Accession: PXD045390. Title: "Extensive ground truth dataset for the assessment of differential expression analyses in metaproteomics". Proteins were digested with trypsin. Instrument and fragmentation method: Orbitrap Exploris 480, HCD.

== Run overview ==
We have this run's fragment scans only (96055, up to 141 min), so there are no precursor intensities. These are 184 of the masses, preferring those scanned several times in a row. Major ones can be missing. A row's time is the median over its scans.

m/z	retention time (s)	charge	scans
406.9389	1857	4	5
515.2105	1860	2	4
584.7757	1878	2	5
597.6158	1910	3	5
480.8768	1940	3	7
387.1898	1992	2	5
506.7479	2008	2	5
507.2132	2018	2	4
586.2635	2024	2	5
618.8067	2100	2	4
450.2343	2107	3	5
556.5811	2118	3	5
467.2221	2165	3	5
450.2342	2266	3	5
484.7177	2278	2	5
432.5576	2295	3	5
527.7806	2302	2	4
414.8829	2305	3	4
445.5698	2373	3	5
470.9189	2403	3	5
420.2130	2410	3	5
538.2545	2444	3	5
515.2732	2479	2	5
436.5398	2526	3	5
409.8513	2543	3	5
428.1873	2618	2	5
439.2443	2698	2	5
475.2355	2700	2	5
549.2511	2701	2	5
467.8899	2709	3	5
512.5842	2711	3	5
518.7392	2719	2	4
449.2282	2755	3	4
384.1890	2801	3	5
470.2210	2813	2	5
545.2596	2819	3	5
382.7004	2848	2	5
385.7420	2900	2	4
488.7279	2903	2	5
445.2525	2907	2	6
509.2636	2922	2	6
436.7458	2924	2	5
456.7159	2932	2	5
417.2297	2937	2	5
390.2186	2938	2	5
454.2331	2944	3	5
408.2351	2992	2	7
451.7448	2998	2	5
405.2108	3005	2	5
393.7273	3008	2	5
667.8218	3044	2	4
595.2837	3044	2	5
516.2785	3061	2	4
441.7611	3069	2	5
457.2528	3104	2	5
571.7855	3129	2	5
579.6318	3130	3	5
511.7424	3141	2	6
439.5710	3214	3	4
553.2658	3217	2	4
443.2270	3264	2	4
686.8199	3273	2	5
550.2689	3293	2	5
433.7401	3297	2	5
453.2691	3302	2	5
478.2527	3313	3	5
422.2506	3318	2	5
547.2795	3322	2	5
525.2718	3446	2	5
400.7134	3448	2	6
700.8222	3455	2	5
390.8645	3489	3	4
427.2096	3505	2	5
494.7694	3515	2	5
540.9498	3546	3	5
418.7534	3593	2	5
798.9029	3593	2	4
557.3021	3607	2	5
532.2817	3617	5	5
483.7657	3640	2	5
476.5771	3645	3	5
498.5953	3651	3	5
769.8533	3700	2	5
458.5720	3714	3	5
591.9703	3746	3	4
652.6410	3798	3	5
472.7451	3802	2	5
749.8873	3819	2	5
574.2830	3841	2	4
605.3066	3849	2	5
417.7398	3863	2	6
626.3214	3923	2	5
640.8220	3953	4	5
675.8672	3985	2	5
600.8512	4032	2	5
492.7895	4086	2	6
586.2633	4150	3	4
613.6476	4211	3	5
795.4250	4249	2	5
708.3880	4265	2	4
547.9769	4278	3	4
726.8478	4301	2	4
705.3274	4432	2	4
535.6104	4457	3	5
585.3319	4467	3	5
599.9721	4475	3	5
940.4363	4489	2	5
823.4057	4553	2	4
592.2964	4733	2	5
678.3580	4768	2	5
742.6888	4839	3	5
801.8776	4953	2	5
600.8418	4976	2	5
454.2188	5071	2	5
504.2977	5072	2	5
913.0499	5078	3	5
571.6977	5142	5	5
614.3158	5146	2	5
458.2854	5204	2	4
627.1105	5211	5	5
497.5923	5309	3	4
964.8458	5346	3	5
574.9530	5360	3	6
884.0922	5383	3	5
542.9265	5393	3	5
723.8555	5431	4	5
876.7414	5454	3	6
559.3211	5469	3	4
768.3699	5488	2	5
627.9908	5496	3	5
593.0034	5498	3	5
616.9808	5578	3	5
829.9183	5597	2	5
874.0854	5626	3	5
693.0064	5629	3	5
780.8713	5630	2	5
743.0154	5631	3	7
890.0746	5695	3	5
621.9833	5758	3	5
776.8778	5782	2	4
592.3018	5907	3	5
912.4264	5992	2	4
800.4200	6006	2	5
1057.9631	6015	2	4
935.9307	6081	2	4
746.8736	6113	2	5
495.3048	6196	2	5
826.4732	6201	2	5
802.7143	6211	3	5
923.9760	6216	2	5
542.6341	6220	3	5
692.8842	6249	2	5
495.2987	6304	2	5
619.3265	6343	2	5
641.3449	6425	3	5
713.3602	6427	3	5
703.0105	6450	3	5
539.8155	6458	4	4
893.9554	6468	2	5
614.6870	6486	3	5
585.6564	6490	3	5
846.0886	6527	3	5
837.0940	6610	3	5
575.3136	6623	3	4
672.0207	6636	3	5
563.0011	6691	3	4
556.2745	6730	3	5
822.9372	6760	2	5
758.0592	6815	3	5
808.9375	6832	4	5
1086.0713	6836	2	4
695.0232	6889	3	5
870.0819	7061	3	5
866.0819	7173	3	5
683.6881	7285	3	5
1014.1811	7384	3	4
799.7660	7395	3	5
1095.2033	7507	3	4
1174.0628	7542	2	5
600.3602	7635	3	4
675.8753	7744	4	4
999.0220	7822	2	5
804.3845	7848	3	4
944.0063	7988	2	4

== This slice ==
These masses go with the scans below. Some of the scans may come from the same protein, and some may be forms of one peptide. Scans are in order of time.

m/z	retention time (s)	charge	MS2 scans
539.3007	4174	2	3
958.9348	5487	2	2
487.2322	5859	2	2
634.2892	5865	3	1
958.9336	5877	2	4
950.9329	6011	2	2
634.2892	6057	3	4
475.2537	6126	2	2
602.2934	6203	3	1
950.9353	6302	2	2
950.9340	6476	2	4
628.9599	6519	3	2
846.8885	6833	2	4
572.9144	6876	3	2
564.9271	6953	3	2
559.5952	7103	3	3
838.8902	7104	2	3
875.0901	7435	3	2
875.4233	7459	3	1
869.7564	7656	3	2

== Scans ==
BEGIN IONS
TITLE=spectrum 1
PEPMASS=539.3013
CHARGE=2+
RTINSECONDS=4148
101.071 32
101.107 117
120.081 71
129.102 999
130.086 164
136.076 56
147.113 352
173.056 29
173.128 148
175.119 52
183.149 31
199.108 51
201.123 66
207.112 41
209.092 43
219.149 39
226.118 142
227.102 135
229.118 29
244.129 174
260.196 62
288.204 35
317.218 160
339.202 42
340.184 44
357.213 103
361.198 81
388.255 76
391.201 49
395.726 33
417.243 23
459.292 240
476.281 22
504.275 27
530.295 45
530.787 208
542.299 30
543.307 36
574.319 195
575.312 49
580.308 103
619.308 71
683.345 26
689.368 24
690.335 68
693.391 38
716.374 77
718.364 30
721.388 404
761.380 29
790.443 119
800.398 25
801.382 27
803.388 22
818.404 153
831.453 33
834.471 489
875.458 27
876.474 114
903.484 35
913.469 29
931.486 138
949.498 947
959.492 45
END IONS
Peptide: KDLFDAAGLK
Match confidence: 99%
Runners-up: -
Assigned peaks: 129.102 [y1-H2O], 949.498 [y9], 834.471 [y8], 721.388 [y7], 147.113 [y1], 459.292 [y5], 530.787 [parent-NH3^2], 574.319 [y6], 244.129 [b2], 130.086 [y1-NH3], 317.218 [y3], 818.404 [b8], 226.118 [b2-H2O], 931.486 [b9], 227.102 [b2-NH3], 101.107 [a1], 357.213 [b3], 361.198 [y7^2], 388.255 [y4], 619.308 [b5], 120.081 [imm(F)], 201.123 [int(DL-CO)], 260.196 [y2], 530.295 [parent-H2O^2], 340.184 [b3-NH3], 339.202 [b3-H2O], 761.380 [b7], 913.469 [b9-H2O], 229.118 [int(DL)], 801.382 [b8-NH3], 800.398 [b8-H2O]

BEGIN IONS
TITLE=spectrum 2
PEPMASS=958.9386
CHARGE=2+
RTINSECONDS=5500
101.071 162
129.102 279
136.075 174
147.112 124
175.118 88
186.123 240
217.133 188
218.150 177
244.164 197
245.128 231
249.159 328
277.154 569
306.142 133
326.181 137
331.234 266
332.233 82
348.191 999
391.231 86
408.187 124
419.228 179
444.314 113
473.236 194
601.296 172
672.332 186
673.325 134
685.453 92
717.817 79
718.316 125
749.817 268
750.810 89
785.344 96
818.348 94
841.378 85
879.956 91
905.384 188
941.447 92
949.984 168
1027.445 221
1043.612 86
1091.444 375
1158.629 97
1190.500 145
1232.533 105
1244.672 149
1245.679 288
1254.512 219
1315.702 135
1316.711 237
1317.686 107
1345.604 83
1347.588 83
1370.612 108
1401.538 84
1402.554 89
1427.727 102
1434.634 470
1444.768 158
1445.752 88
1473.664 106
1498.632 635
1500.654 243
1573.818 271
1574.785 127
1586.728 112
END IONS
Peptide: LYAAPFYGESSM(ox)VM(ox)YR
Match confidence: 90%
Runners-up: -
Assigned peaks: 348.191 [b3], 1498.632 [y12], 277.154 [b2], 1434.634 [y12-CH4SO], 1091.444 [y9], 249.159 [a2], 749.817 [y12^2], 1027.445 [y9-CH4SO], 1254.512 [y10], 905.384 [y7], 419.228 [b4], 136.075 [imm(Y)], 306.142 [int(YAA)], 718.316 [y12-CH4SO^2 M+1], 785.344 [y13^2], 818.348 [y6], 175.118 [y1], 391.231 [a4], 717.817 [y12-CH4SO^2]
Looks chimeric with: GTGKEQASDDEILQILAK, charge 2, m/z 958.50; its peaks: 147.112 [y1], 218.150 [y2], 331.234 [y3], 444.314 [y4], 473.236 [b5], 601.296 [b6], 672.332 [b7], 685.453 [y6], 1244.672 [y11], 1315.702 [y12]

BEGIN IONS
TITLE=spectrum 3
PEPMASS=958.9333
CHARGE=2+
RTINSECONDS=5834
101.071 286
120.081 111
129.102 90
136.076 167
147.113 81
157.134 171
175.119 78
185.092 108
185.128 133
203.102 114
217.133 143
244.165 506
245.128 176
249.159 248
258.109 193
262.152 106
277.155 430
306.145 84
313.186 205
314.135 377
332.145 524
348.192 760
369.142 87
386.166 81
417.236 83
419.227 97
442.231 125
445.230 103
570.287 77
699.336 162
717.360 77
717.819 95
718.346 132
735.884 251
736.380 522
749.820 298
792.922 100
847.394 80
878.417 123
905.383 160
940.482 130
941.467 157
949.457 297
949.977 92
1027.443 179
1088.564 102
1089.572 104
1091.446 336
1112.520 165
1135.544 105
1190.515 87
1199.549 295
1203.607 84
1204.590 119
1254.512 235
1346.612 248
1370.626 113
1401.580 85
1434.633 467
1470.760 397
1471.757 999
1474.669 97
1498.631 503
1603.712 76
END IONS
Same precursor as scan 2, but 6 min later. Shared peaks include scan 2's b3, b4, y1, y7, y9, y10, y12 and y12^2.
Peptide: LYAAPFYGESSM(ox)VM(ox)YR
Match confidence: 99%
Runners-up: -
Assigned peaks: 348.192 [b3], 1498.631 [y12], 1434.633 [y12-CH4SO], 277.155 [b2], 1091.446 [y9], 749.820 [y12^2], 249.159 [a2], 1254.512 [y10], 136.076 [imm(Y)], 905.383 [y7], 120.081 [imm(F)], 419.227 [b4], 717.819 [y12-CH4SO^2], 1190.515 [y10-CH4SO], 1401.580 [y11], 306.145 [int(YAA)], 175.119 [y1]
Looks chimeric with: ALQEQFSYANEMM(ox)IPK, charge 2, m/z 958.45; its peaks: 147.113 [y1], 185.128 [b2], 244.165 [y2], 313.186 [b3], 442.231 [b4], 570.287 [b5], 717.360 [b6], 1199.549 [y10], 1346.612 [y11], 1474.669 [y12], 1603.712 [y13]

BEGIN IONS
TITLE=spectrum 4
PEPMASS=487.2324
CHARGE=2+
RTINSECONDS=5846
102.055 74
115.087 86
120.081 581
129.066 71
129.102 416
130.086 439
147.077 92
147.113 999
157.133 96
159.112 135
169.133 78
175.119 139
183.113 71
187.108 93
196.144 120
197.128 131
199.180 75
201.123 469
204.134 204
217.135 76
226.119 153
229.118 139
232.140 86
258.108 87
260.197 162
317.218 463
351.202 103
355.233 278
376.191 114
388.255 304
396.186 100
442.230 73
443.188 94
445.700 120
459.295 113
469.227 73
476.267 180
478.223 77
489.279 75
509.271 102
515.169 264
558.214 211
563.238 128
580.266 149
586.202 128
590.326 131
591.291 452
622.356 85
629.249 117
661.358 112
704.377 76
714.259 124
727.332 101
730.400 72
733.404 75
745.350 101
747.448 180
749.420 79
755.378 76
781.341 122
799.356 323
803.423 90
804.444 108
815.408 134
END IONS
Relative to scan 1, the neutral mass is about 104.14 Da lighter. Shared peaks include that scan's y1, y2, y3, y4 and y5. Shifted by that mass: that scan's b5 to 515.169 (b4 here), b8 to 714.259 (b7 here).
Peptide: DLFDAAGLK with an aluminium ion in place of three protons (+23.958 Da) (unlocalised)
Match confidence: 90%
Runners-up: -
Assigned peaks: 147.113 [y1], 120.081 [imm(F)], 201.123 [a2], 317.218 [y3], 130.086 [y1-NH3], 129.102 [y1-H2O], 388.255 [y4], 515.169 [b4], 558.214 [a5], 260.197 [y2], 580.266 [y6-H2O], 229.118 [b2], 586.202 [b5], 714.259 [b7], 376.191 [b3], 459.295 [y5], 727.332 [y7-H2O], 745.350 [y7], 478.223 [parent-H2O^2], 129.066 [int(AG)]

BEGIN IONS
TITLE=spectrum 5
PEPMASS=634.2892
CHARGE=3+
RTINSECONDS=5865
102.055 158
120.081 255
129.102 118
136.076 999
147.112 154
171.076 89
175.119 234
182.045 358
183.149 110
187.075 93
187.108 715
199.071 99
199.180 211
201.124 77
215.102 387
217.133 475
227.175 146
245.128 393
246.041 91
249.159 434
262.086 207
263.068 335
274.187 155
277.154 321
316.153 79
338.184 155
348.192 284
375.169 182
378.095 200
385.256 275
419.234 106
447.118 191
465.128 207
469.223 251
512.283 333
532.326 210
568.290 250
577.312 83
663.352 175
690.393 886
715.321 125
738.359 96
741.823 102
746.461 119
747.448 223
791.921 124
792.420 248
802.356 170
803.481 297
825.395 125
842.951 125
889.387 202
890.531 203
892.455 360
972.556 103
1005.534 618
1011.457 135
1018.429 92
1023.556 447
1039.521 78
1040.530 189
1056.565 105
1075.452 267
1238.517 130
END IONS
Relative to scan 3, this peptide measures about 16.01 Da lighter. The peaks in common include scan 3's b2, b3 and y1. Moved by the same mass, divided by the ion's charge: that scan's y7 to 889.387, y9 to 1075.452, y10 to 1238.517, y12^2 to 741.823.
Peptide: LYAAPFYGESSM(ox)VMYR
Match confidence: 99%
Runners-up: -
Assigned peaks: 136.076 [imm(Y)], 249.159 [a2], 277.154 [b2], 348.192 [b3], 1075.452 [y9], 120.081 [imm(F)], 469.223 [y3], 568.290 [y4], 175.119 [y1], 889.387 [y7], 663.352 [b6], 802.356 [y6], 102.055 [imm(E)], 338.184 [y2], 1011.457 [y9-CH4SO], 1238.517 [y10], 715.321 [y5], 825.395 [y7-CH4SO], 741.823 [y12^2], 738.359 [y6-CH4SO], 1018.429 [y8]
Looks chimeric with: DM(ox)DSLGTFPLR, charge 2, m/z 634.30; its peaks: 263.068 [b2], 378.095 [b3], 385.256 [y3], 465.128 [b4], 532.326 [y4], 690.393 [y6], 803.481 [y7], 1005.534 [y9]

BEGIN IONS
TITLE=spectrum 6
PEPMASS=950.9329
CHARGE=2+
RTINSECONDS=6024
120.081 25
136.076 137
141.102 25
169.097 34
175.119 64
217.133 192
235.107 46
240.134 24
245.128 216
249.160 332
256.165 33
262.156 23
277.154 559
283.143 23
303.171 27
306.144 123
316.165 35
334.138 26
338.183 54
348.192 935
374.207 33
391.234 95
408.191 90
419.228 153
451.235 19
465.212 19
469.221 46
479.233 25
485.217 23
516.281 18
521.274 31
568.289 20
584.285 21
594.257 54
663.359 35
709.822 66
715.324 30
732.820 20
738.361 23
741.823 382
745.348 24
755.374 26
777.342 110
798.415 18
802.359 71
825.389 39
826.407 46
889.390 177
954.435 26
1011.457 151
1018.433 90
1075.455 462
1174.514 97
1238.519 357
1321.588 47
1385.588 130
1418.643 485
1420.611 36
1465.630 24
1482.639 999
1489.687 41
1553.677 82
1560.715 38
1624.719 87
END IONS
The same neutral mass as scan 5, at another charge, but 3 min later. The peaks in common include scan 5's y4, y5, y6, y7, y8, y9, y10 and y12^2.
Peptide: LYAAPFYGESSM(ox)VMYR
Match confidence: 55%
Runners-up: LYAAPFYGESSMVM(ox)YR, probability 40%
The fragments leave the site open.
Assigned peaks (top candidate): 1482.639 [y12], 348.192 [b3], 277.154 [b2], 1418.643 [y12-CH4SO], 1075.455 [y9], 741.823 [y12^2], 1238.519 [y10], 249.160 [a2], 245.128 [int(PF)], 217.133 [int(PF-CO)], 889.390 [y7], 419.228 [b4], 1011.457 [y9-CH4SO], 136.076 [imm(Y)], 1385.588 [y11], 306.144 [int(YAA)], 777.342 [y13^2], 1174.514 [y10-CH4SO], 391.234 [a4], 1018.433 [y8], 408.191 [int(PFY)], 1624.719 [y14], 1553.677 [y13], 802.359 [y6], 709.822 [y12-CH4SO^2], 175.119 [y1], 338.183 [y2], 594.257 [int(PFYGE)], 1321.588 [y11-CH4SO], 826.407 [b7], 235.107 [int(YA)], 469.221 [y3], 1489.687 [y13-CH4SO], 825.389 [y7-CH4SO], 1560.715 [y14-CH4SO], 316.165 [int(APF)], 169.097 [int(AP)], 715.324 [y5], 954.435 [y8-CH4SO], 141.102 [int(AP-CO)], 120.081 [imm(F)], 240.134 [int(AAP)], 738.361 [y6-CH4SO], 568.289 [y4], 732.820 [y12-H2O^2], 465.212 [int(PFYG)], 516.281 [b5], 798.415 [a7]

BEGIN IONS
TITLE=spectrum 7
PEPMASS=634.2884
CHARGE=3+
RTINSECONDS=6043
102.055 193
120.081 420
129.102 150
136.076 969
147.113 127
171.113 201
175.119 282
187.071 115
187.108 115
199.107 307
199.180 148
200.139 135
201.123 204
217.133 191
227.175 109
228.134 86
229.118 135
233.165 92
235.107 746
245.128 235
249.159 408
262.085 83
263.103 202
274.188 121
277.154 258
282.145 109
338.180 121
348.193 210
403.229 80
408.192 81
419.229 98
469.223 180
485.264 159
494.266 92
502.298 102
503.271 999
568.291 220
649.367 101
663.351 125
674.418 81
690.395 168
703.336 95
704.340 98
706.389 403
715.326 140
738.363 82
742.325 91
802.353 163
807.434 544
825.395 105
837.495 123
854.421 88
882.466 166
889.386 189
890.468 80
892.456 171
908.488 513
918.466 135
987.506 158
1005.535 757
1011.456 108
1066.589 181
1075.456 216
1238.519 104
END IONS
The same precursor as scan 5, but 3 min later. The peaks in common include scan 5's y2, y3, y4, y5, y6, y7, y9 and y10.
Peptide: LYAAPFYGESSM(ox)VMYR
Match confidence: 99%
Runners-up: -
Assigned peaks: 136.076 [imm(Y)], 120.081 [imm(F)], 249.159 [a2], 175.119 [y1], 277.154 [b2], 568.291 [y4], 1075.456 [y9], 348.193 [b3], 102.055 [imm(E)], 889.386 [y7], 469.223 [y3], 802.353 [y6], 715.326 [y5], 663.351 [b6], 338.180 [y2], 1011.456 [y9-CH4SO], 825.395 [y7-CH4SO], 1238.519 [y10], 419.229 [b4], 738.363 [y6-CH4SO], 408.192 [int(PFY)]
Looks chimeric with: DFPTTGFVEVR, charge 2, m/z 634.32; its peaks: 263.103 [b2], 274.188 [y2], 403.229 [y3], 502.298 [y4], 649.367 [y5], 706.389 [y6], 807.434 [y7], 908.488 [y8], 1005.535 [y9]

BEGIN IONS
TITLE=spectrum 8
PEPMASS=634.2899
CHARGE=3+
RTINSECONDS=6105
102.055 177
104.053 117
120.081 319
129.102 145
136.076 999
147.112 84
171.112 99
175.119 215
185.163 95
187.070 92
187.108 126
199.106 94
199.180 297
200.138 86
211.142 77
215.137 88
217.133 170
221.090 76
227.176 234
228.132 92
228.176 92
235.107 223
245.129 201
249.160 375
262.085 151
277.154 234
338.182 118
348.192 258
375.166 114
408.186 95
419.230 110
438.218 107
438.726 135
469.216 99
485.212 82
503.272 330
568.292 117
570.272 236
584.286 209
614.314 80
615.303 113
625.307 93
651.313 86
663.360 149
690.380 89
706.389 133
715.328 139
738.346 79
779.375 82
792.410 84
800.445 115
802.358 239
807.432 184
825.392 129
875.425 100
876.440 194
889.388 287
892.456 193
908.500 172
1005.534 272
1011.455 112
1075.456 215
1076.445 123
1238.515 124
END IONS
The same precursor as scan 5, but 4 min later. A modification may sit on another residue here, which would move the fragments between the two sites. Recurring here: that scan's b3, y1, y2, y5, y6, y7, y9 and y10.
Peptide: LYAAPFYGESSMVM(ox)YR
Match confidence: 70%
Runners-up: LYAAPFYGESSM(ox)VMYR, probability 30%
The fragments leave the site open.
Assigned peaks (top candidate): 136.076 [imm(Y)], 249.160 [a2], 120.081 [imm(F)], 889.388 [y7], 348.192 [b3], 802.358 [y6], 277.154 [b2], 1075.456 [y9], 175.119 [y1], 584.286 [y4], 102.055 [imm(E)], 715.328 [y5], 825.392 [y7-CH4SO], 1238.515 [y10], 338.182 [y2], 104.053 [imm(M)], 1011.455 [y9-CH4SO], 419.230 [b4], 485.212 [y3]

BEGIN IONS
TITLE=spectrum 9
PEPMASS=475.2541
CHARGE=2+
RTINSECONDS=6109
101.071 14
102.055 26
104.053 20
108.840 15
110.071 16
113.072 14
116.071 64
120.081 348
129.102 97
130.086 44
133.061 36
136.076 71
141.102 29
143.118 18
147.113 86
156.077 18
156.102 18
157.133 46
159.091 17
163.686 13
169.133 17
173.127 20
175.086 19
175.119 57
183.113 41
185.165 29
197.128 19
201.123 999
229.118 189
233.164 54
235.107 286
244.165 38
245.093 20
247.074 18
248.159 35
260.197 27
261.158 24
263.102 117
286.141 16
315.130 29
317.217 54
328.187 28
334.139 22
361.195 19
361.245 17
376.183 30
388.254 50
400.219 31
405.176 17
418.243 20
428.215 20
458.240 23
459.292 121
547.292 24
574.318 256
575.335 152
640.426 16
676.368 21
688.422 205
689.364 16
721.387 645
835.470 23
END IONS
Compared with scan 4, the neutral mass is about 23.96 Da lighter. Recurring here: scan 4's b2, b3, y1, y2, y3, y4 and y5. Shifted by that mass: that scan's y7 to 721.387.
Peptide: DLFDAAGLK
Match confidence: 99%
Runners-up: -
Assigned peaks: 201.123 [a2], 721.387 [y7], 120.081 [imm(F)], 235.107 [int(FD-CO)], 574.318 [y6], 229.118 [b2], 459.292 [y5], 263.102 [int(FD)], 129.102 [y1-H2O], 147.113 [y1], 233.164 [int(LF-CO)], 317.217 [y3], 388.254 [y4], 130.086 [y1-NH3], 376.183 [b3], 315.130 [int(DAAG)], 260.197 [y2], 261.158 [int(LF)], 334.139 [int(FDA)], 361.195 [y7^2], 405.176 [int(FDAA)]

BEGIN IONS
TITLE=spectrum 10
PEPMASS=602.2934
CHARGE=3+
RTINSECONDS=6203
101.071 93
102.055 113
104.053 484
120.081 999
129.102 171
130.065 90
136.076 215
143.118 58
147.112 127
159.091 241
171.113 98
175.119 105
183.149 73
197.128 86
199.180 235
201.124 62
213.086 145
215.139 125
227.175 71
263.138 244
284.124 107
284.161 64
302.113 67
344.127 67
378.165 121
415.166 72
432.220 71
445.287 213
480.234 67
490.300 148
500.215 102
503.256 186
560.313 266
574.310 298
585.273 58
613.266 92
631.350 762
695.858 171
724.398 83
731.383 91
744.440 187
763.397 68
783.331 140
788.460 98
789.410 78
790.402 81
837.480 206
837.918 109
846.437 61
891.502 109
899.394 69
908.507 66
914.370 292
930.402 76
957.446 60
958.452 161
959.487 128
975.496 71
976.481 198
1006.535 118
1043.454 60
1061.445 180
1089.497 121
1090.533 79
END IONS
Peptide: MPDAPTWDFIADAARK
Match confidence: 99%
Runners-up: -
Assigned peaks: 120.081 [imm(F)], 631.350 [y6], 104.053 [imm(M)], 914.370 [b8], 560.313 [y5], 159.091 [imm(W)], 445.287 [y4], 744.440 [y7], 1061.445 [b9], 129.102 [y1-H2O], 695.858 [y12^2], 213.086 [int(PD)], 147.112 [y1], 1006.535 [y9], 891.502 [y8], 284.124 [int(PDA)], 500.215 [int(PTWD)], 613.266 [b6], 731.383 [y13^2], 415.166 [b4], 302.113 [int(WD)], 344.127 [b3], 585.273 [a6]

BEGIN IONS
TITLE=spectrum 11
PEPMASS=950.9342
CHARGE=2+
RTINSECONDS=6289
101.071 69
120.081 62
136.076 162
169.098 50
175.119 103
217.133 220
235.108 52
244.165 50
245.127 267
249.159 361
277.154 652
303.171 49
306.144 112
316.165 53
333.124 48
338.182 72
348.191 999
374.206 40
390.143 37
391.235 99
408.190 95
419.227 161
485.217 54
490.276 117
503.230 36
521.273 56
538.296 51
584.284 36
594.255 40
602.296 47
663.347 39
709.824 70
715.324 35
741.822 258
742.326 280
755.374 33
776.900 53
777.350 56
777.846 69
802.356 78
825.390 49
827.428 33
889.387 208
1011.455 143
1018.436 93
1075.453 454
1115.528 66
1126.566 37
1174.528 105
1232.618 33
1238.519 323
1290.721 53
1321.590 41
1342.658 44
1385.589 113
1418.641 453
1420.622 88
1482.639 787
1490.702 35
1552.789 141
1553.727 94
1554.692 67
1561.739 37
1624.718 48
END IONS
The same neutral mass as scan 5, at another charge, but 7 min later. A modification may sit on another residue here, which would move the fragments between the two sites. The peaks in common include scan 5's y2, y5, y6, y7, y8, y9, y10 and y12^2.
Peptide: LYAAPFYGESSMVM(ox)YR
Match confidence: 99%
Runners-up: -
Assigned peaks: 348.191 [b3], 1482.639 [y12], 277.154 [b2], 1075.453 [y9], 1418.641 [y12-CH4SO], 249.159 [a2], 1238.519 [y10], 742.326 [y12^2 M+1], 245.127 [int(PF)], 741.822 [y12^2], 217.133 [int(PF-CO)], 889.387 [y7], 136.076 [imm(Y)], 419.227 [b4], 1011.455 [y9-CH4SO], 1385.589 [y11], 306.144 [int(YAA)], 175.119 [y1], 391.235 [a4], 408.190 [int(PFY)], 1018.436 [y8], 802.356 [y6], 338.182 [y2], 709.824 [y12-CH4SO^2], 777.846 [y13^2 M+1], 120.081 [imm(F)], 777.350 [y13^2], 485.217 [y3], 316.165 [int(APF)], 235.108 [int(YA)], 169.098 [int(AP)], 825.390 [y7-CH4SO], 1624.718 [y14], 1321.590 [y11-CH4SO], 594.255 [int(PFYGE)], 663.347 [b6], 584.284 [y4], 715.324 [y5]

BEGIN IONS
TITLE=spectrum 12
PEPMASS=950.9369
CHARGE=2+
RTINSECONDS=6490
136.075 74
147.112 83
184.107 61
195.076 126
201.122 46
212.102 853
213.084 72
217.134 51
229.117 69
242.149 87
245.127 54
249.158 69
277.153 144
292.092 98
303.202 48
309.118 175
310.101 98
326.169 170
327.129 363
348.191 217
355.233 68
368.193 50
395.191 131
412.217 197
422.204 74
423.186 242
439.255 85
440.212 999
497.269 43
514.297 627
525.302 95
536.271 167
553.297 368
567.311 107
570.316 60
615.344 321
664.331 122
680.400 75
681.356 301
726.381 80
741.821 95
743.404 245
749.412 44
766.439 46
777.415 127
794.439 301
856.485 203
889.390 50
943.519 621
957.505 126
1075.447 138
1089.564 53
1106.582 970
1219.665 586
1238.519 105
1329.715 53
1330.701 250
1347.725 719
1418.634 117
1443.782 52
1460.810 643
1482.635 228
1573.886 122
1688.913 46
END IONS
The same precursor as scan 11, but 3 min later. Shared peaks include scan 11's b2, b3, y7, y9, y10, y12 and y12^2.
Peptide: LYAAPFYGESSMVM(ox)YR
Match confidence: 50%
Runners-up: LYAAPFYGESSM(ox)VMYR, probability 35%
The fragments leave the site open.
Assigned peaks (top candidate): 1482.635 [y12], 348.191 [b3], 277.153 [b2], 1075.447 [y9], 1418.634 [y12-CH4SO], 1238.519 [y10], 741.821 [y12^2], 136.075 [imm(Y)], 249.158 [a2], 889.390 [y7]
Looks chimeric with: NPDIIQLYSLQTPNGVK, charge 2, m/z 950.51; its peaks: 147.112 [y1], 212.102 [b2], 303.202 [y3], 327.129 [b3], 440.212 [b4], 514.297 [y5], 553.297 [b5], 615.344 [y6], 681.356 [b6], 743.404 [y7], 794.439 [b7], 856.485 [y8], 943.519 [y9], 957.505 [b8], 1106.582 [y10], 1219.665 [y11], 1347.725 [y12], 1460.810 [y13], 1573.886 [y14], 1688.913 [y15]

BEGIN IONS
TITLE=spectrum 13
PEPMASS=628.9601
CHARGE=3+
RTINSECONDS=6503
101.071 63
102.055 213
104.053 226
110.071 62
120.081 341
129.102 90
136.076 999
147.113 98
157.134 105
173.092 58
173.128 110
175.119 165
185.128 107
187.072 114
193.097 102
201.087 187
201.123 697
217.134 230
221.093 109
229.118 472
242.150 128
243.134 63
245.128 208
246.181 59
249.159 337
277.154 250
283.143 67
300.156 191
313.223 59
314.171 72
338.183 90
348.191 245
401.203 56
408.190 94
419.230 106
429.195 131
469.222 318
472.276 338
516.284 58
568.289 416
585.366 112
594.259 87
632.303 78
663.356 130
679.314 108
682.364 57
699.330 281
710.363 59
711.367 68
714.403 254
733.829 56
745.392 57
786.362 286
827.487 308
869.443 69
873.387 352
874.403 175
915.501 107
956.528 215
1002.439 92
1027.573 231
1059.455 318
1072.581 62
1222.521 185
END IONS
Compared with scan 7, this peptide measures about 15.98 Da lighter. Shared peaks include scan 7's b2, b3, b4, b6, y1, y2, y3 and y4. Moved by the same mass: scan 7's y5 to 699.330, y6 to 786.362, y7 to 873.387, y9 to 1059.455, y10 to 1222.521.
Peptide: LYAAPFYGESSMVMYR
Match confidence: 99%
Runners-up: -
Assigned peaks: 136.076 [imm(Y)], 568.289 [y4], 873.387 [y7], 120.081 [imm(F)], 249.159 [a2], 469.222 [y3], 1059.455 [y9], 786.362 [y6], 699.330 [y5], 277.154 [b2], 348.191 [b3], 217.134 [int(PF-CO)], 104.053 [imm(M)], 102.055 [imm(E)], 245.128 [int(PF)], 1222.521 [y10], 175.119 [y1], 663.356 [b6], 187.072 [int(GE)], 221.093 [int(YG)], 419.230 [b4], 193.097 [int(YG-CO)], 408.190 [int(PFY)], 1002.439 [y8], 338.183 [y2], 594.259 [int(PFYGE)], 516.284 [b5], 733.829 [y12^2]
Looks chimeric with: DLAELELPEVK, charge 2, m/z 628.34; its peaks: 147.113 [y1], 229.118 [b2], 246.181 [y2], 300.156 [b3], 429.195 [b4], 472.276 [y4], 714.403 [y6], 827.487 [y7], 956.528 [y8]

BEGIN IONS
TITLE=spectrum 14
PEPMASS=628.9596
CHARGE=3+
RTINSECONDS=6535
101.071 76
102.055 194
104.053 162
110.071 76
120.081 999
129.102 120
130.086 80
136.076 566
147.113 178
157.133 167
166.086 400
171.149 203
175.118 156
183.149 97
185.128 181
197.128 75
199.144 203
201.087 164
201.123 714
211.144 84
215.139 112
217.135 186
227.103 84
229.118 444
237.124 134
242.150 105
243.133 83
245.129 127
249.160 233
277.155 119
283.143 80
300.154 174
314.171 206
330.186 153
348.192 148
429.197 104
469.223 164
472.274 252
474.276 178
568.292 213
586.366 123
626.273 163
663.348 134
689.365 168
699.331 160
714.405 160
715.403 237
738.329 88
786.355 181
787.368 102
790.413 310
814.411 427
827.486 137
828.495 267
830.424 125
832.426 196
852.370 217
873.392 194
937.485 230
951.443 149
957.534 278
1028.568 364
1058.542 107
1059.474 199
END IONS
The same precursor as scan 13. The peaks in common include scan 13's b6, y1, y3, y4, y5, y6, y7 and y9.
Peptide: LYAAPFYGESSMVMYR
Match confidence: 99%
Runners-up: -
Assigned peaks: 120.081 [imm(F)], 136.076 [imm(Y)], 249.160 [a2], 568.292 [y4], 1059.474 [y9], 873.392 [y7], 102.055 [imm(E)], 786.355 [y6], 469.223 [y3], 104.053 [imm(M)], 699.331 [y5], 175.118 [y1], 330.186 [b3-H2O], 348.192 [b3], 663.348 [b6], 277.155 [b2]
Looks chimeric with: DLAELELPEVK, charge 2, m/z 628.34; its peaks: 147.113 [y1], 229.118 [b2], 300.154 [b3], 429.197 [b4], 472.274 [y4], 714.405 [y6], 827.486 [y7]

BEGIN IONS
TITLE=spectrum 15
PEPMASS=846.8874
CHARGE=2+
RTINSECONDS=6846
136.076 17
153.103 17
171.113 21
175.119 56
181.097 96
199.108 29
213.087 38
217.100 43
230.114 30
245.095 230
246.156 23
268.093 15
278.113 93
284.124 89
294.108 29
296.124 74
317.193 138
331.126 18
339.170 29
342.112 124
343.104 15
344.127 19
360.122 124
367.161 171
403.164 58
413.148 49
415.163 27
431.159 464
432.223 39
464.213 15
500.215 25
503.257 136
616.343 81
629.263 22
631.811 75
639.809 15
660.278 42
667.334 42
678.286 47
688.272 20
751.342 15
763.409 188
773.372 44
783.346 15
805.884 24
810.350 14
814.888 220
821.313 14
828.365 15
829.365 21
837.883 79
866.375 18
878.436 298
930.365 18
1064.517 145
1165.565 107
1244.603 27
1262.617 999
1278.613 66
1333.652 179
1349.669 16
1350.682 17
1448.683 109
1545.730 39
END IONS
Peptide: M(ox)PDAPTWDFIADAAR
Match confidence: 99%
Runners-up: -
Assigned peaks: 1262.617 [y11], 431.159 [b4], 878.436 [y8], 245.095 [b2], 814.888 [parent-CH4SO^2], 763.409 [y7], 1333.652 [y12], 367.161 [b4-CH4SO], 1064.517 [y9], 317.193 [y3], 503.257 [y5], 360.122 [b3], 342.112 [b3-H2O], 1448.683 [y13], 1165.565 [y10], 181.097 [b2-CH4SO], 284.124 [int(PDA)], 616.343 [y6], 837.883 [parent-H2O^2], 631.811 [y11^2], 296.124 [b3-CH4SO], 403.164 [a4], 175.119 [y1], 413.148 [b4-H2O], 773.372 [y14^2], 217.100 [a2], 667.334 [y12^2], 1545.730 [y14], 432.223 [y4], 213.087 [int(PD)], 199.108 [int(PT)], 1244.603 [y11-H2O], 500.215 [int(PTWD)], 246.156 [y2], 629.263 [b6], 171.113 [int(PT-CO)], 930.365 [b8], 751.342 [b7-CH4SO], 464.213 [b5-CH4SO]

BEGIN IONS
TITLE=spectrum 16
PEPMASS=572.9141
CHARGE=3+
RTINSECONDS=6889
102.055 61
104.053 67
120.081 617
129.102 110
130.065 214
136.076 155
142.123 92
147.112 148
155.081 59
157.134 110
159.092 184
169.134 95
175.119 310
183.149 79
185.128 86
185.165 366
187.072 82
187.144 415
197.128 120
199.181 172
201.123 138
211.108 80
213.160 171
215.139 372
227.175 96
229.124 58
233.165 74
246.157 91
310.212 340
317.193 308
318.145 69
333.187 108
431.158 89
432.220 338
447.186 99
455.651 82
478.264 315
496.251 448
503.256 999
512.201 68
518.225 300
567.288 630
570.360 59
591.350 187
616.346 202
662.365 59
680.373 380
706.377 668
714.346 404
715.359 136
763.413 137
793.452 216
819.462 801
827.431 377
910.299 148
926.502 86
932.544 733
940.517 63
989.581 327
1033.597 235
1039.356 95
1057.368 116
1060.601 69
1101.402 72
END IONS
Against scan 15, this peptide measures about 23.96 Da heavier. Recurring here: that scan's y1, y2, y3, y4, y5, y6 and y7.
Peptide: M(ox)PDAPTWDFIADAAR with an aluminium ion in place of three protons (+23.958 Da) (unlocalised)
Match confidence: 85%
Runners-up: none of these, probability 15%
Assigned peaks: 503.256 [y5], 120.081 [imm(F)], 432.220 [y4], 175.119 [y1], 317.193 [y3], 616.346 [y6], 159.092 [imm(W)], 763.413 [y7], 246.157 [y2], 1101.402 [b9], 104.053 [imm(M)]

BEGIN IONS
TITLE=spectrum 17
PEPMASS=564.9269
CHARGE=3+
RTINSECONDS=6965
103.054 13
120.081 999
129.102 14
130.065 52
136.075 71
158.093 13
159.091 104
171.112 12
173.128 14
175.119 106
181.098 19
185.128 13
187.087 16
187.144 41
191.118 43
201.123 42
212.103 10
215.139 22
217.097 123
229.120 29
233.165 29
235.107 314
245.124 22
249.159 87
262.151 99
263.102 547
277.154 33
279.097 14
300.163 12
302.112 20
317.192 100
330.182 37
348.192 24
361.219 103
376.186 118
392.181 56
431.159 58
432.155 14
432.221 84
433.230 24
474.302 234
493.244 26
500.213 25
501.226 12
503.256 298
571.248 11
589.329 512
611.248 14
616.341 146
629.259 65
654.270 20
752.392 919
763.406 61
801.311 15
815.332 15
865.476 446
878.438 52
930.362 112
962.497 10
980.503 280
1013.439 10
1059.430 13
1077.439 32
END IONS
The same neutral mass as scan 15, at another charge, but 2 min later. The peaks in common include that scan's b8, y1, y3, y4, y5, y6, y7 and y8.
Peptide: M(ox)PDAPTWDFIADAAR
Match confidence: 99%
Runners-up: -
Assigned peaks: 120.081 [imm(F)], 503.256 [y5], 616.341 [y6], 217.097 [a2], 930.362 [b8], 175.119 [y1], 159.091 [imm(W)], 317.192 [y3], 432.221 [y4], 629.259 [b6], 763.406 [y7], 431.159 [b4], 878.438 [y8], 1077.439 [b9], 500.213 [int(PTWD)], 181.098 [b2-CH4SO], 815.332 [b7], 611.248 [b6-H2O], 158.093 [y1-NH3], 1059.430 [b9-H2O], 300.163 [y3-NH3], 1013.439 [b9-CH4SO]
Looks chimeric with: FDIYDLVSR, charge 2, m/z 564.29; its peaks: 262.151 [y2], 263.102 [b2], 361.219 [y3], 376.186 [b3], 474.302 [y4], 589.329 [y5], 752.392 [y6], 865.476 [y7], 980.503 [y8]

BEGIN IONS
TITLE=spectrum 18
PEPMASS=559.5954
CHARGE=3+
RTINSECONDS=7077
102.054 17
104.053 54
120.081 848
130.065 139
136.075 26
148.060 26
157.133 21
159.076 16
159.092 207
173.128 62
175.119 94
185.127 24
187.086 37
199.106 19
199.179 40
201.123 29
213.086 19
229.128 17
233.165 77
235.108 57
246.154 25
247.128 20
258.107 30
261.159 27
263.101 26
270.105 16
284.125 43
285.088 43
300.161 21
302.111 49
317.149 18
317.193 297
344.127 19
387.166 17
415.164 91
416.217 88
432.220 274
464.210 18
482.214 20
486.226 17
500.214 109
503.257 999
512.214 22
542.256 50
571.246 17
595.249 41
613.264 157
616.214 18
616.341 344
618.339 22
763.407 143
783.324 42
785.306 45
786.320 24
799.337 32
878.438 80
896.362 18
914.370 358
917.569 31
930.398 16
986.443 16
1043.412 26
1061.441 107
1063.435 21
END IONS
Relative to scan 17, this peptide measures about 15.99 Da lighter. The peaks in common include that scan's y1, y3, y4, y5, y6, y7 and y8. Moved by the same mass: scan 17's b4 to 415.164, b6 to 613.264, b7 to 799.337, b8 to 914.370, b9 to 1061.441.
Peptide: MPDAPTWDFIADAAR
Match confidence: 98%
Runners-up: -
Assigned peaks: 503.257 [y5], 120.081 [imm(F)], 914.370 [b8], 616.341 [y6], 317.193 [y3], 432.220 [y4], 159.092 [imm(W)], 613.264 [b6], 763.407 [y7], 500.214 [int(PTWD)], 1061.441 [b9], 175.119 [y1], 415.164 [b4], 878.438 [y8], 233.165 [int(FI-CO)], 235.108 [int(DF-CO)], 104.053 [imm(M)], 302.111 [int(WD)], 284.125 [int(PDA)], 595.249 [b6-H2O], 799.337 [b7], 258.107 [int(ADA)], 261.159 [int(FI)], 263.101 [int(DF)], 246.154 [y2], 185.127 [int(IA)], 512.214 [b5], 157.133 [int(IA-CO)], 300.161 [y6-NH3^2], 199.106 [int(PT)], 213.086 [int(PD)], 344.127 [b3], 896.362 [b8-H2O], 387.166 [a4], 229.128 [y2-NH3], 486.226 [y5-NH3]

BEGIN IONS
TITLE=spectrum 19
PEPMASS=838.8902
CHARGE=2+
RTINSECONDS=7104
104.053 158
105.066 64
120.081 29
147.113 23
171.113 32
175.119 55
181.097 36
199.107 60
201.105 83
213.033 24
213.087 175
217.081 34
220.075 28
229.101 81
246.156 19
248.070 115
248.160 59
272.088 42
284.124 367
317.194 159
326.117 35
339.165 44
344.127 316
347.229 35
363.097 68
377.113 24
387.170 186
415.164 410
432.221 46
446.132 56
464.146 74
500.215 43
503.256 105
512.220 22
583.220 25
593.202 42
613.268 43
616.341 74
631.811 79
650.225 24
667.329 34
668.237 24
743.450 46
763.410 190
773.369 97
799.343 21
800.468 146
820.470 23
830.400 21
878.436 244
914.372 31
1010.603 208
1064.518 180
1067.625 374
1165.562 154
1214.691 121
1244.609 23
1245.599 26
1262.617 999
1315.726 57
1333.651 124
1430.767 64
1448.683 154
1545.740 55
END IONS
Same neutral mass as scan 18, in a different charge state and at about the same time. Recurring here: scan 18's y1, y2, y3, y4, y5, y6, y7 and y8.
Peptide: MPDAPTWDFIADAAR
Match confidence: 99%
Runners-up: -
Assigned peaks: 1262.617 [y11], 415.164 [b4], 284.124 [int(PDA)], 344.127 [b3], 878.436 [y8], 763.410 [y7], 387.170 [a4], 1064.518 [y9], 213.087 [int(PD)], 317.194 [y3], 104.053 [imm(M)], 1165.562 [y10], 1448.683 [y13], 1333.651 [y12], 503.256 [y5], 773.369 [y14^2], 201.105 [a2], 229.101 [b2], 631.811 [y11^2], 616.341 [y6], 199.107 [int(PT)], 175.119 [y1], 1545.740 [y14], 432.221 [y4], 500.215 [int(PTWD)], 613.268 [b6], 181.097 [int(PT-H2O)], 326.117 [b3-H2O], 667.329 [y12^2], 171.113 [int(PT-CO)], 914.372 [b8], 120.081 [imm(F)], 1245.599 [y11-NH3], 1244.609 [y11-H2O], 512.220 [b5], 799.343 [b7], 246.156 [y2]

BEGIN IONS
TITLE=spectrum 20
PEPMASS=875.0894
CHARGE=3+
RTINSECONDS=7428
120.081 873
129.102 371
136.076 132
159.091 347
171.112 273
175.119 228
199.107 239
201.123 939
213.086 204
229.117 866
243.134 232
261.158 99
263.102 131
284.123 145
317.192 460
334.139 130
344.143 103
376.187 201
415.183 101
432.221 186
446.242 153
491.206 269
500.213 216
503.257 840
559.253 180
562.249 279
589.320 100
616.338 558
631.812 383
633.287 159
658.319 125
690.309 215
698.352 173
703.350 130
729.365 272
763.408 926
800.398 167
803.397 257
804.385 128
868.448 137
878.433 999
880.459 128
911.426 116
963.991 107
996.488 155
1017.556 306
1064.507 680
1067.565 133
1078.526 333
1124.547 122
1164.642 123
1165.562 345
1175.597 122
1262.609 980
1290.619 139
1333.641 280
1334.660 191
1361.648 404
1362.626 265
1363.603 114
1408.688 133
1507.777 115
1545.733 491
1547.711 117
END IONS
Compared with scan 15, the neutral mass is about 930.49 Da heavier. Recurring here: that scan's y7, y8, y9, y10, y11, y11^2, y12 and y14. Shifted by that mass: that scan's b2 to 1175.597 (b11 here), b3 to 1290.619 (b12 here), b4 to 1361.648 (b13 here).
Peptide: DLFDAAGLKM(ox)PDAPTWDFIADAAR
Match confidence: 99%
Runners-up: -
Assigned peaks: 878.433 [y8], 1262.609 [y11], 201.123 [a2], 763.408 [y7], 120.081 [imm(F)], 229.117 [b2], 503.257 [y5], 1064.507 [y9], 616.338 [y6], 1545.733 [y14], 317.192 [y3], 1361.648 [b13], 631.812 [y11^2], 159.091 [imm(W)], 1165.562 [y10], 1078.526 [b10], 1333.641 [y12], 562.249 [b5], 171.112 [int(GL)], 491.206 [b4], 803.397 [b8], 199.107 [int(PT)], 175.119 [y1], 500.213 [int(PTWD)], 690.309 [b7], 213.086 [int(PD)], 376.187 [b3], 432.221 [y4], 633.287 [b6], 446.242 [int(GLKM(ox))], 284.123 [int(PDA)], 1290.619 [b12], 263.102 [int(FD)], 334.139 [int(FDA)], 658.319 [y12-H2O^2], 1175.597 [b11], 1124.547 [y21^2], 261.158 [int(LF)]

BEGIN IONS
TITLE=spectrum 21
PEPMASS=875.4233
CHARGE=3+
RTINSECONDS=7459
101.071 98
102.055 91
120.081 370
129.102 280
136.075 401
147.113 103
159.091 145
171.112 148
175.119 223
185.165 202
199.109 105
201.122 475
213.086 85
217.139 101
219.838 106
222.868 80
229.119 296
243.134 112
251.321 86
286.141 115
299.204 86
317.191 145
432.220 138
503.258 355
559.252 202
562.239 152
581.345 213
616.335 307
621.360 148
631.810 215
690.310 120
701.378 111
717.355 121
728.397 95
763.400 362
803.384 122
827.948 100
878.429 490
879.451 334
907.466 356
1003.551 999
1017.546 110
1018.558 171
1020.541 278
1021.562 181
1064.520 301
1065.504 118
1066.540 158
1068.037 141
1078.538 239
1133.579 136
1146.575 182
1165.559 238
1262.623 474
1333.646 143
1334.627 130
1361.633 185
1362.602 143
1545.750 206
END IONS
Peptide: DLFDAAGLKM(ox)PDAPTWDFIADAAR picked at isotope +1
Match confidence: 99%
Runners-up: -
Assigned peaks: 878.429 [y8], 201.122 [a2], 1262.623 [y11], 120.081 [imm(F)], 763.400 [y7], 503.258 [y5], 616.335 [y6], 1064.520 [y9], 229.119 [b2], 1078.538 [b10], 1165.559 [y10], 175.119 [y1], 631.810 [y11^2], 1545.750 [y14], 1361.633 [b13], 171.112 [int(GL)], 317.191 [y3], 159.091 [imm(W)], 1333.646 [y12], 432.220 [y4], 803.384 [b8], 690.310 [b7], 199.109 [int(PT)], 213.086 [int(PD)]

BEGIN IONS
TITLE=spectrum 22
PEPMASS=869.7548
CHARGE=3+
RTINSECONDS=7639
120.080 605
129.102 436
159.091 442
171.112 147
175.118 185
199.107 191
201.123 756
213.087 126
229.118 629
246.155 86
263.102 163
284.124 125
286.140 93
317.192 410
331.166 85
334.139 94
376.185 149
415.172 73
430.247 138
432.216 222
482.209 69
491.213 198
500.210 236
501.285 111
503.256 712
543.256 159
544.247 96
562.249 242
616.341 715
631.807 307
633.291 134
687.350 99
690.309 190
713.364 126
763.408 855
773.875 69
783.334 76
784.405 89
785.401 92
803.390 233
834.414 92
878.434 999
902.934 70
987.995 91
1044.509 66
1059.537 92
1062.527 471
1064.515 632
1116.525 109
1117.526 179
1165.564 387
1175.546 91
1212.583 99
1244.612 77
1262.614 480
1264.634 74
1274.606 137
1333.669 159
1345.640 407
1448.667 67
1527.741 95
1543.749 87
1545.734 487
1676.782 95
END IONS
Against scan 20, the neutral mass is about 16.00 Da lighter. Shared peaks include scan 20's y6, y7, y8, y9, y10, y11, y11^2 and y14. Shifted by that mass, divided by the ion's charge: scan 20's b10 to 1062.527, b12 to 1274.606, b13 to 1345.640, y21^2 to 1116.525.
Peptide: DLFDAAGLKMPDAPTWDFIADAAR
Match confidence: 99%
Runners-up: -
Assigned peaks: 878.434 [y8], 763.408 [y7], 201.123 [a2], 616.341 [y6], 503.256 [y5], 1064.515 [y9], 229.118 [b2], 120.080 [imm(F)], 1545.734 [y14], 1262.614 [y11], 1062.527 [b10], 159.091 [imm(W)], 317.192 [y3], 1345.640 [b13], 1165.564 [y10], 631.807 [y11^2], 562.249 [b5], 500.210 [int(PTWD)], 803.390 [b8], 432.216 [y4], 491.213 [b4], 199.107 [int(PT)], 690.309 [b7], 175.118 [y1], 263.102 [int(FD)], 376.185 [b3], 171.112 [int(GL)], 430.247 [int(GLKM)], 1274.606 [b12], 633.291 [b6], 213.087 [int(PD)], 284.124 [int(PDA)], 1116.525 [y21^2], 544.247 [b5-H2O], 1676.782 [y15], 334.139 [int(FDA)], 987.995 [y18^2], 1543.749 [b15], 246.155 [y2], 1244.612 [y11-H2O], 902.934 [y16^2], 1448.667 [y13], 1044.509 [b10-H2O]

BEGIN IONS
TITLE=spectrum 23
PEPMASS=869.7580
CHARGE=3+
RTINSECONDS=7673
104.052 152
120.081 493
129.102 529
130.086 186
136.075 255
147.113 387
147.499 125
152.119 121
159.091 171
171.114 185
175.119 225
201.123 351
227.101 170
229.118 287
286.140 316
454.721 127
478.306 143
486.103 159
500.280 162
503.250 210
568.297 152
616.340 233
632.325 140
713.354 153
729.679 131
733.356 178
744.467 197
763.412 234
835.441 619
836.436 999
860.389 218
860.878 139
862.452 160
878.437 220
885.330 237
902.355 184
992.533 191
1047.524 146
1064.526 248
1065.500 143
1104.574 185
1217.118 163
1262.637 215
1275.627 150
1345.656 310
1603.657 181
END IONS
The same precursor as scan 22. Shared peaks include that scan's b13, y1, y5, y6, y7, y8, y9 and y11.
Peptide: DLFDAAGLKMPDAPTWDFIADAAR
Match confidence: 90%
Runners-up: -
Assigned peaks: 120.081 [imm(F)], 201.123 [a2], 1345.656 [b13], 229.118 [b2], 1064.526 [y9], 763.412 [y7], 616.340 [y6], 175.119 [y1], 878.437 [y8], 1262.637 [y11], 503.250 [y5], 159.091 [imm(W)], 104.052 [imm(M)]

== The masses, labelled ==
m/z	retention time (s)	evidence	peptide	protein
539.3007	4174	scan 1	KDLFDAAGLK	mtlE
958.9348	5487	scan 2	LYAAPFYGESSM(ox)VM(ox)YR	mtlE
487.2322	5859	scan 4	DLFDAAGLK plus an aluminium ion in place of three protons (+23.958 Da), site not determined	mtlE
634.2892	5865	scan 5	LYAAPFYGESSM(ox)VMYR	mtlE
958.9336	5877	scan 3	LYAAPFYGESSM(ox)VM(ox)YR	mtlE
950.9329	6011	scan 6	LYAAPFYGESSM(ox)VMYR (site uncertain)	mtlE
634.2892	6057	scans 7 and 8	LYAAPFYGESSM(ox)VMYR	mtlE
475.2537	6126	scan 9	DLFDAAGLK	mtlE
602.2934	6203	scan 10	MPDAPTWDFIADAARK	mtlE
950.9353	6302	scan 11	LYAAPFYGESSMVM(ox)YR	mtlE
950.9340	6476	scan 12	LYAAPFYGESSMVM(ox)YR (site uncertain)	mtlE
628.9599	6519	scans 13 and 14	LYAAPFYGESSMVMYR	mtlE
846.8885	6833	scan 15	M(ox)PDAPTWDFIADAAR	mtlE
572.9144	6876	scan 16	M(ox)PDAPTWDFIADAAR, carrying an aluminium ion in place of three protons (+23.958 Da) at an undetermined site	mtlE
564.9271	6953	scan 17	M(ox)PDAPTWDFIADAAR	mtlE
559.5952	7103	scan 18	MPDAPTWDFIADAAR	mtlE
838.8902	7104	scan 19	MPDAPTWDFIADAAR	mtlE
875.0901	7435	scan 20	DLFDAAGLKM(ox)PDAPTWDFIADAAR	mtlE
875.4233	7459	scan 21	DLFDAAGLKM(ox)PDAPTWDFIADAAR picked at isotope +1	mtlE
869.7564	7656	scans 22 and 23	DLFDAAGLKMPDAPTWDFIADAAR	mtlE

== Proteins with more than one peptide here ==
- Scans 1, 2, 3, 4, 5, 6, 7, 8, 9, 10, 11, 12, 13, 14, 15, 16, 17, 18, 19, 20, 21, 22 and 23: 6 peptides of Mannitol-binding component of ABC transporter (mtlE, Q1MBH6, Rhizobium johnstonii). These scans cover residues 127-168 of its 436 residues.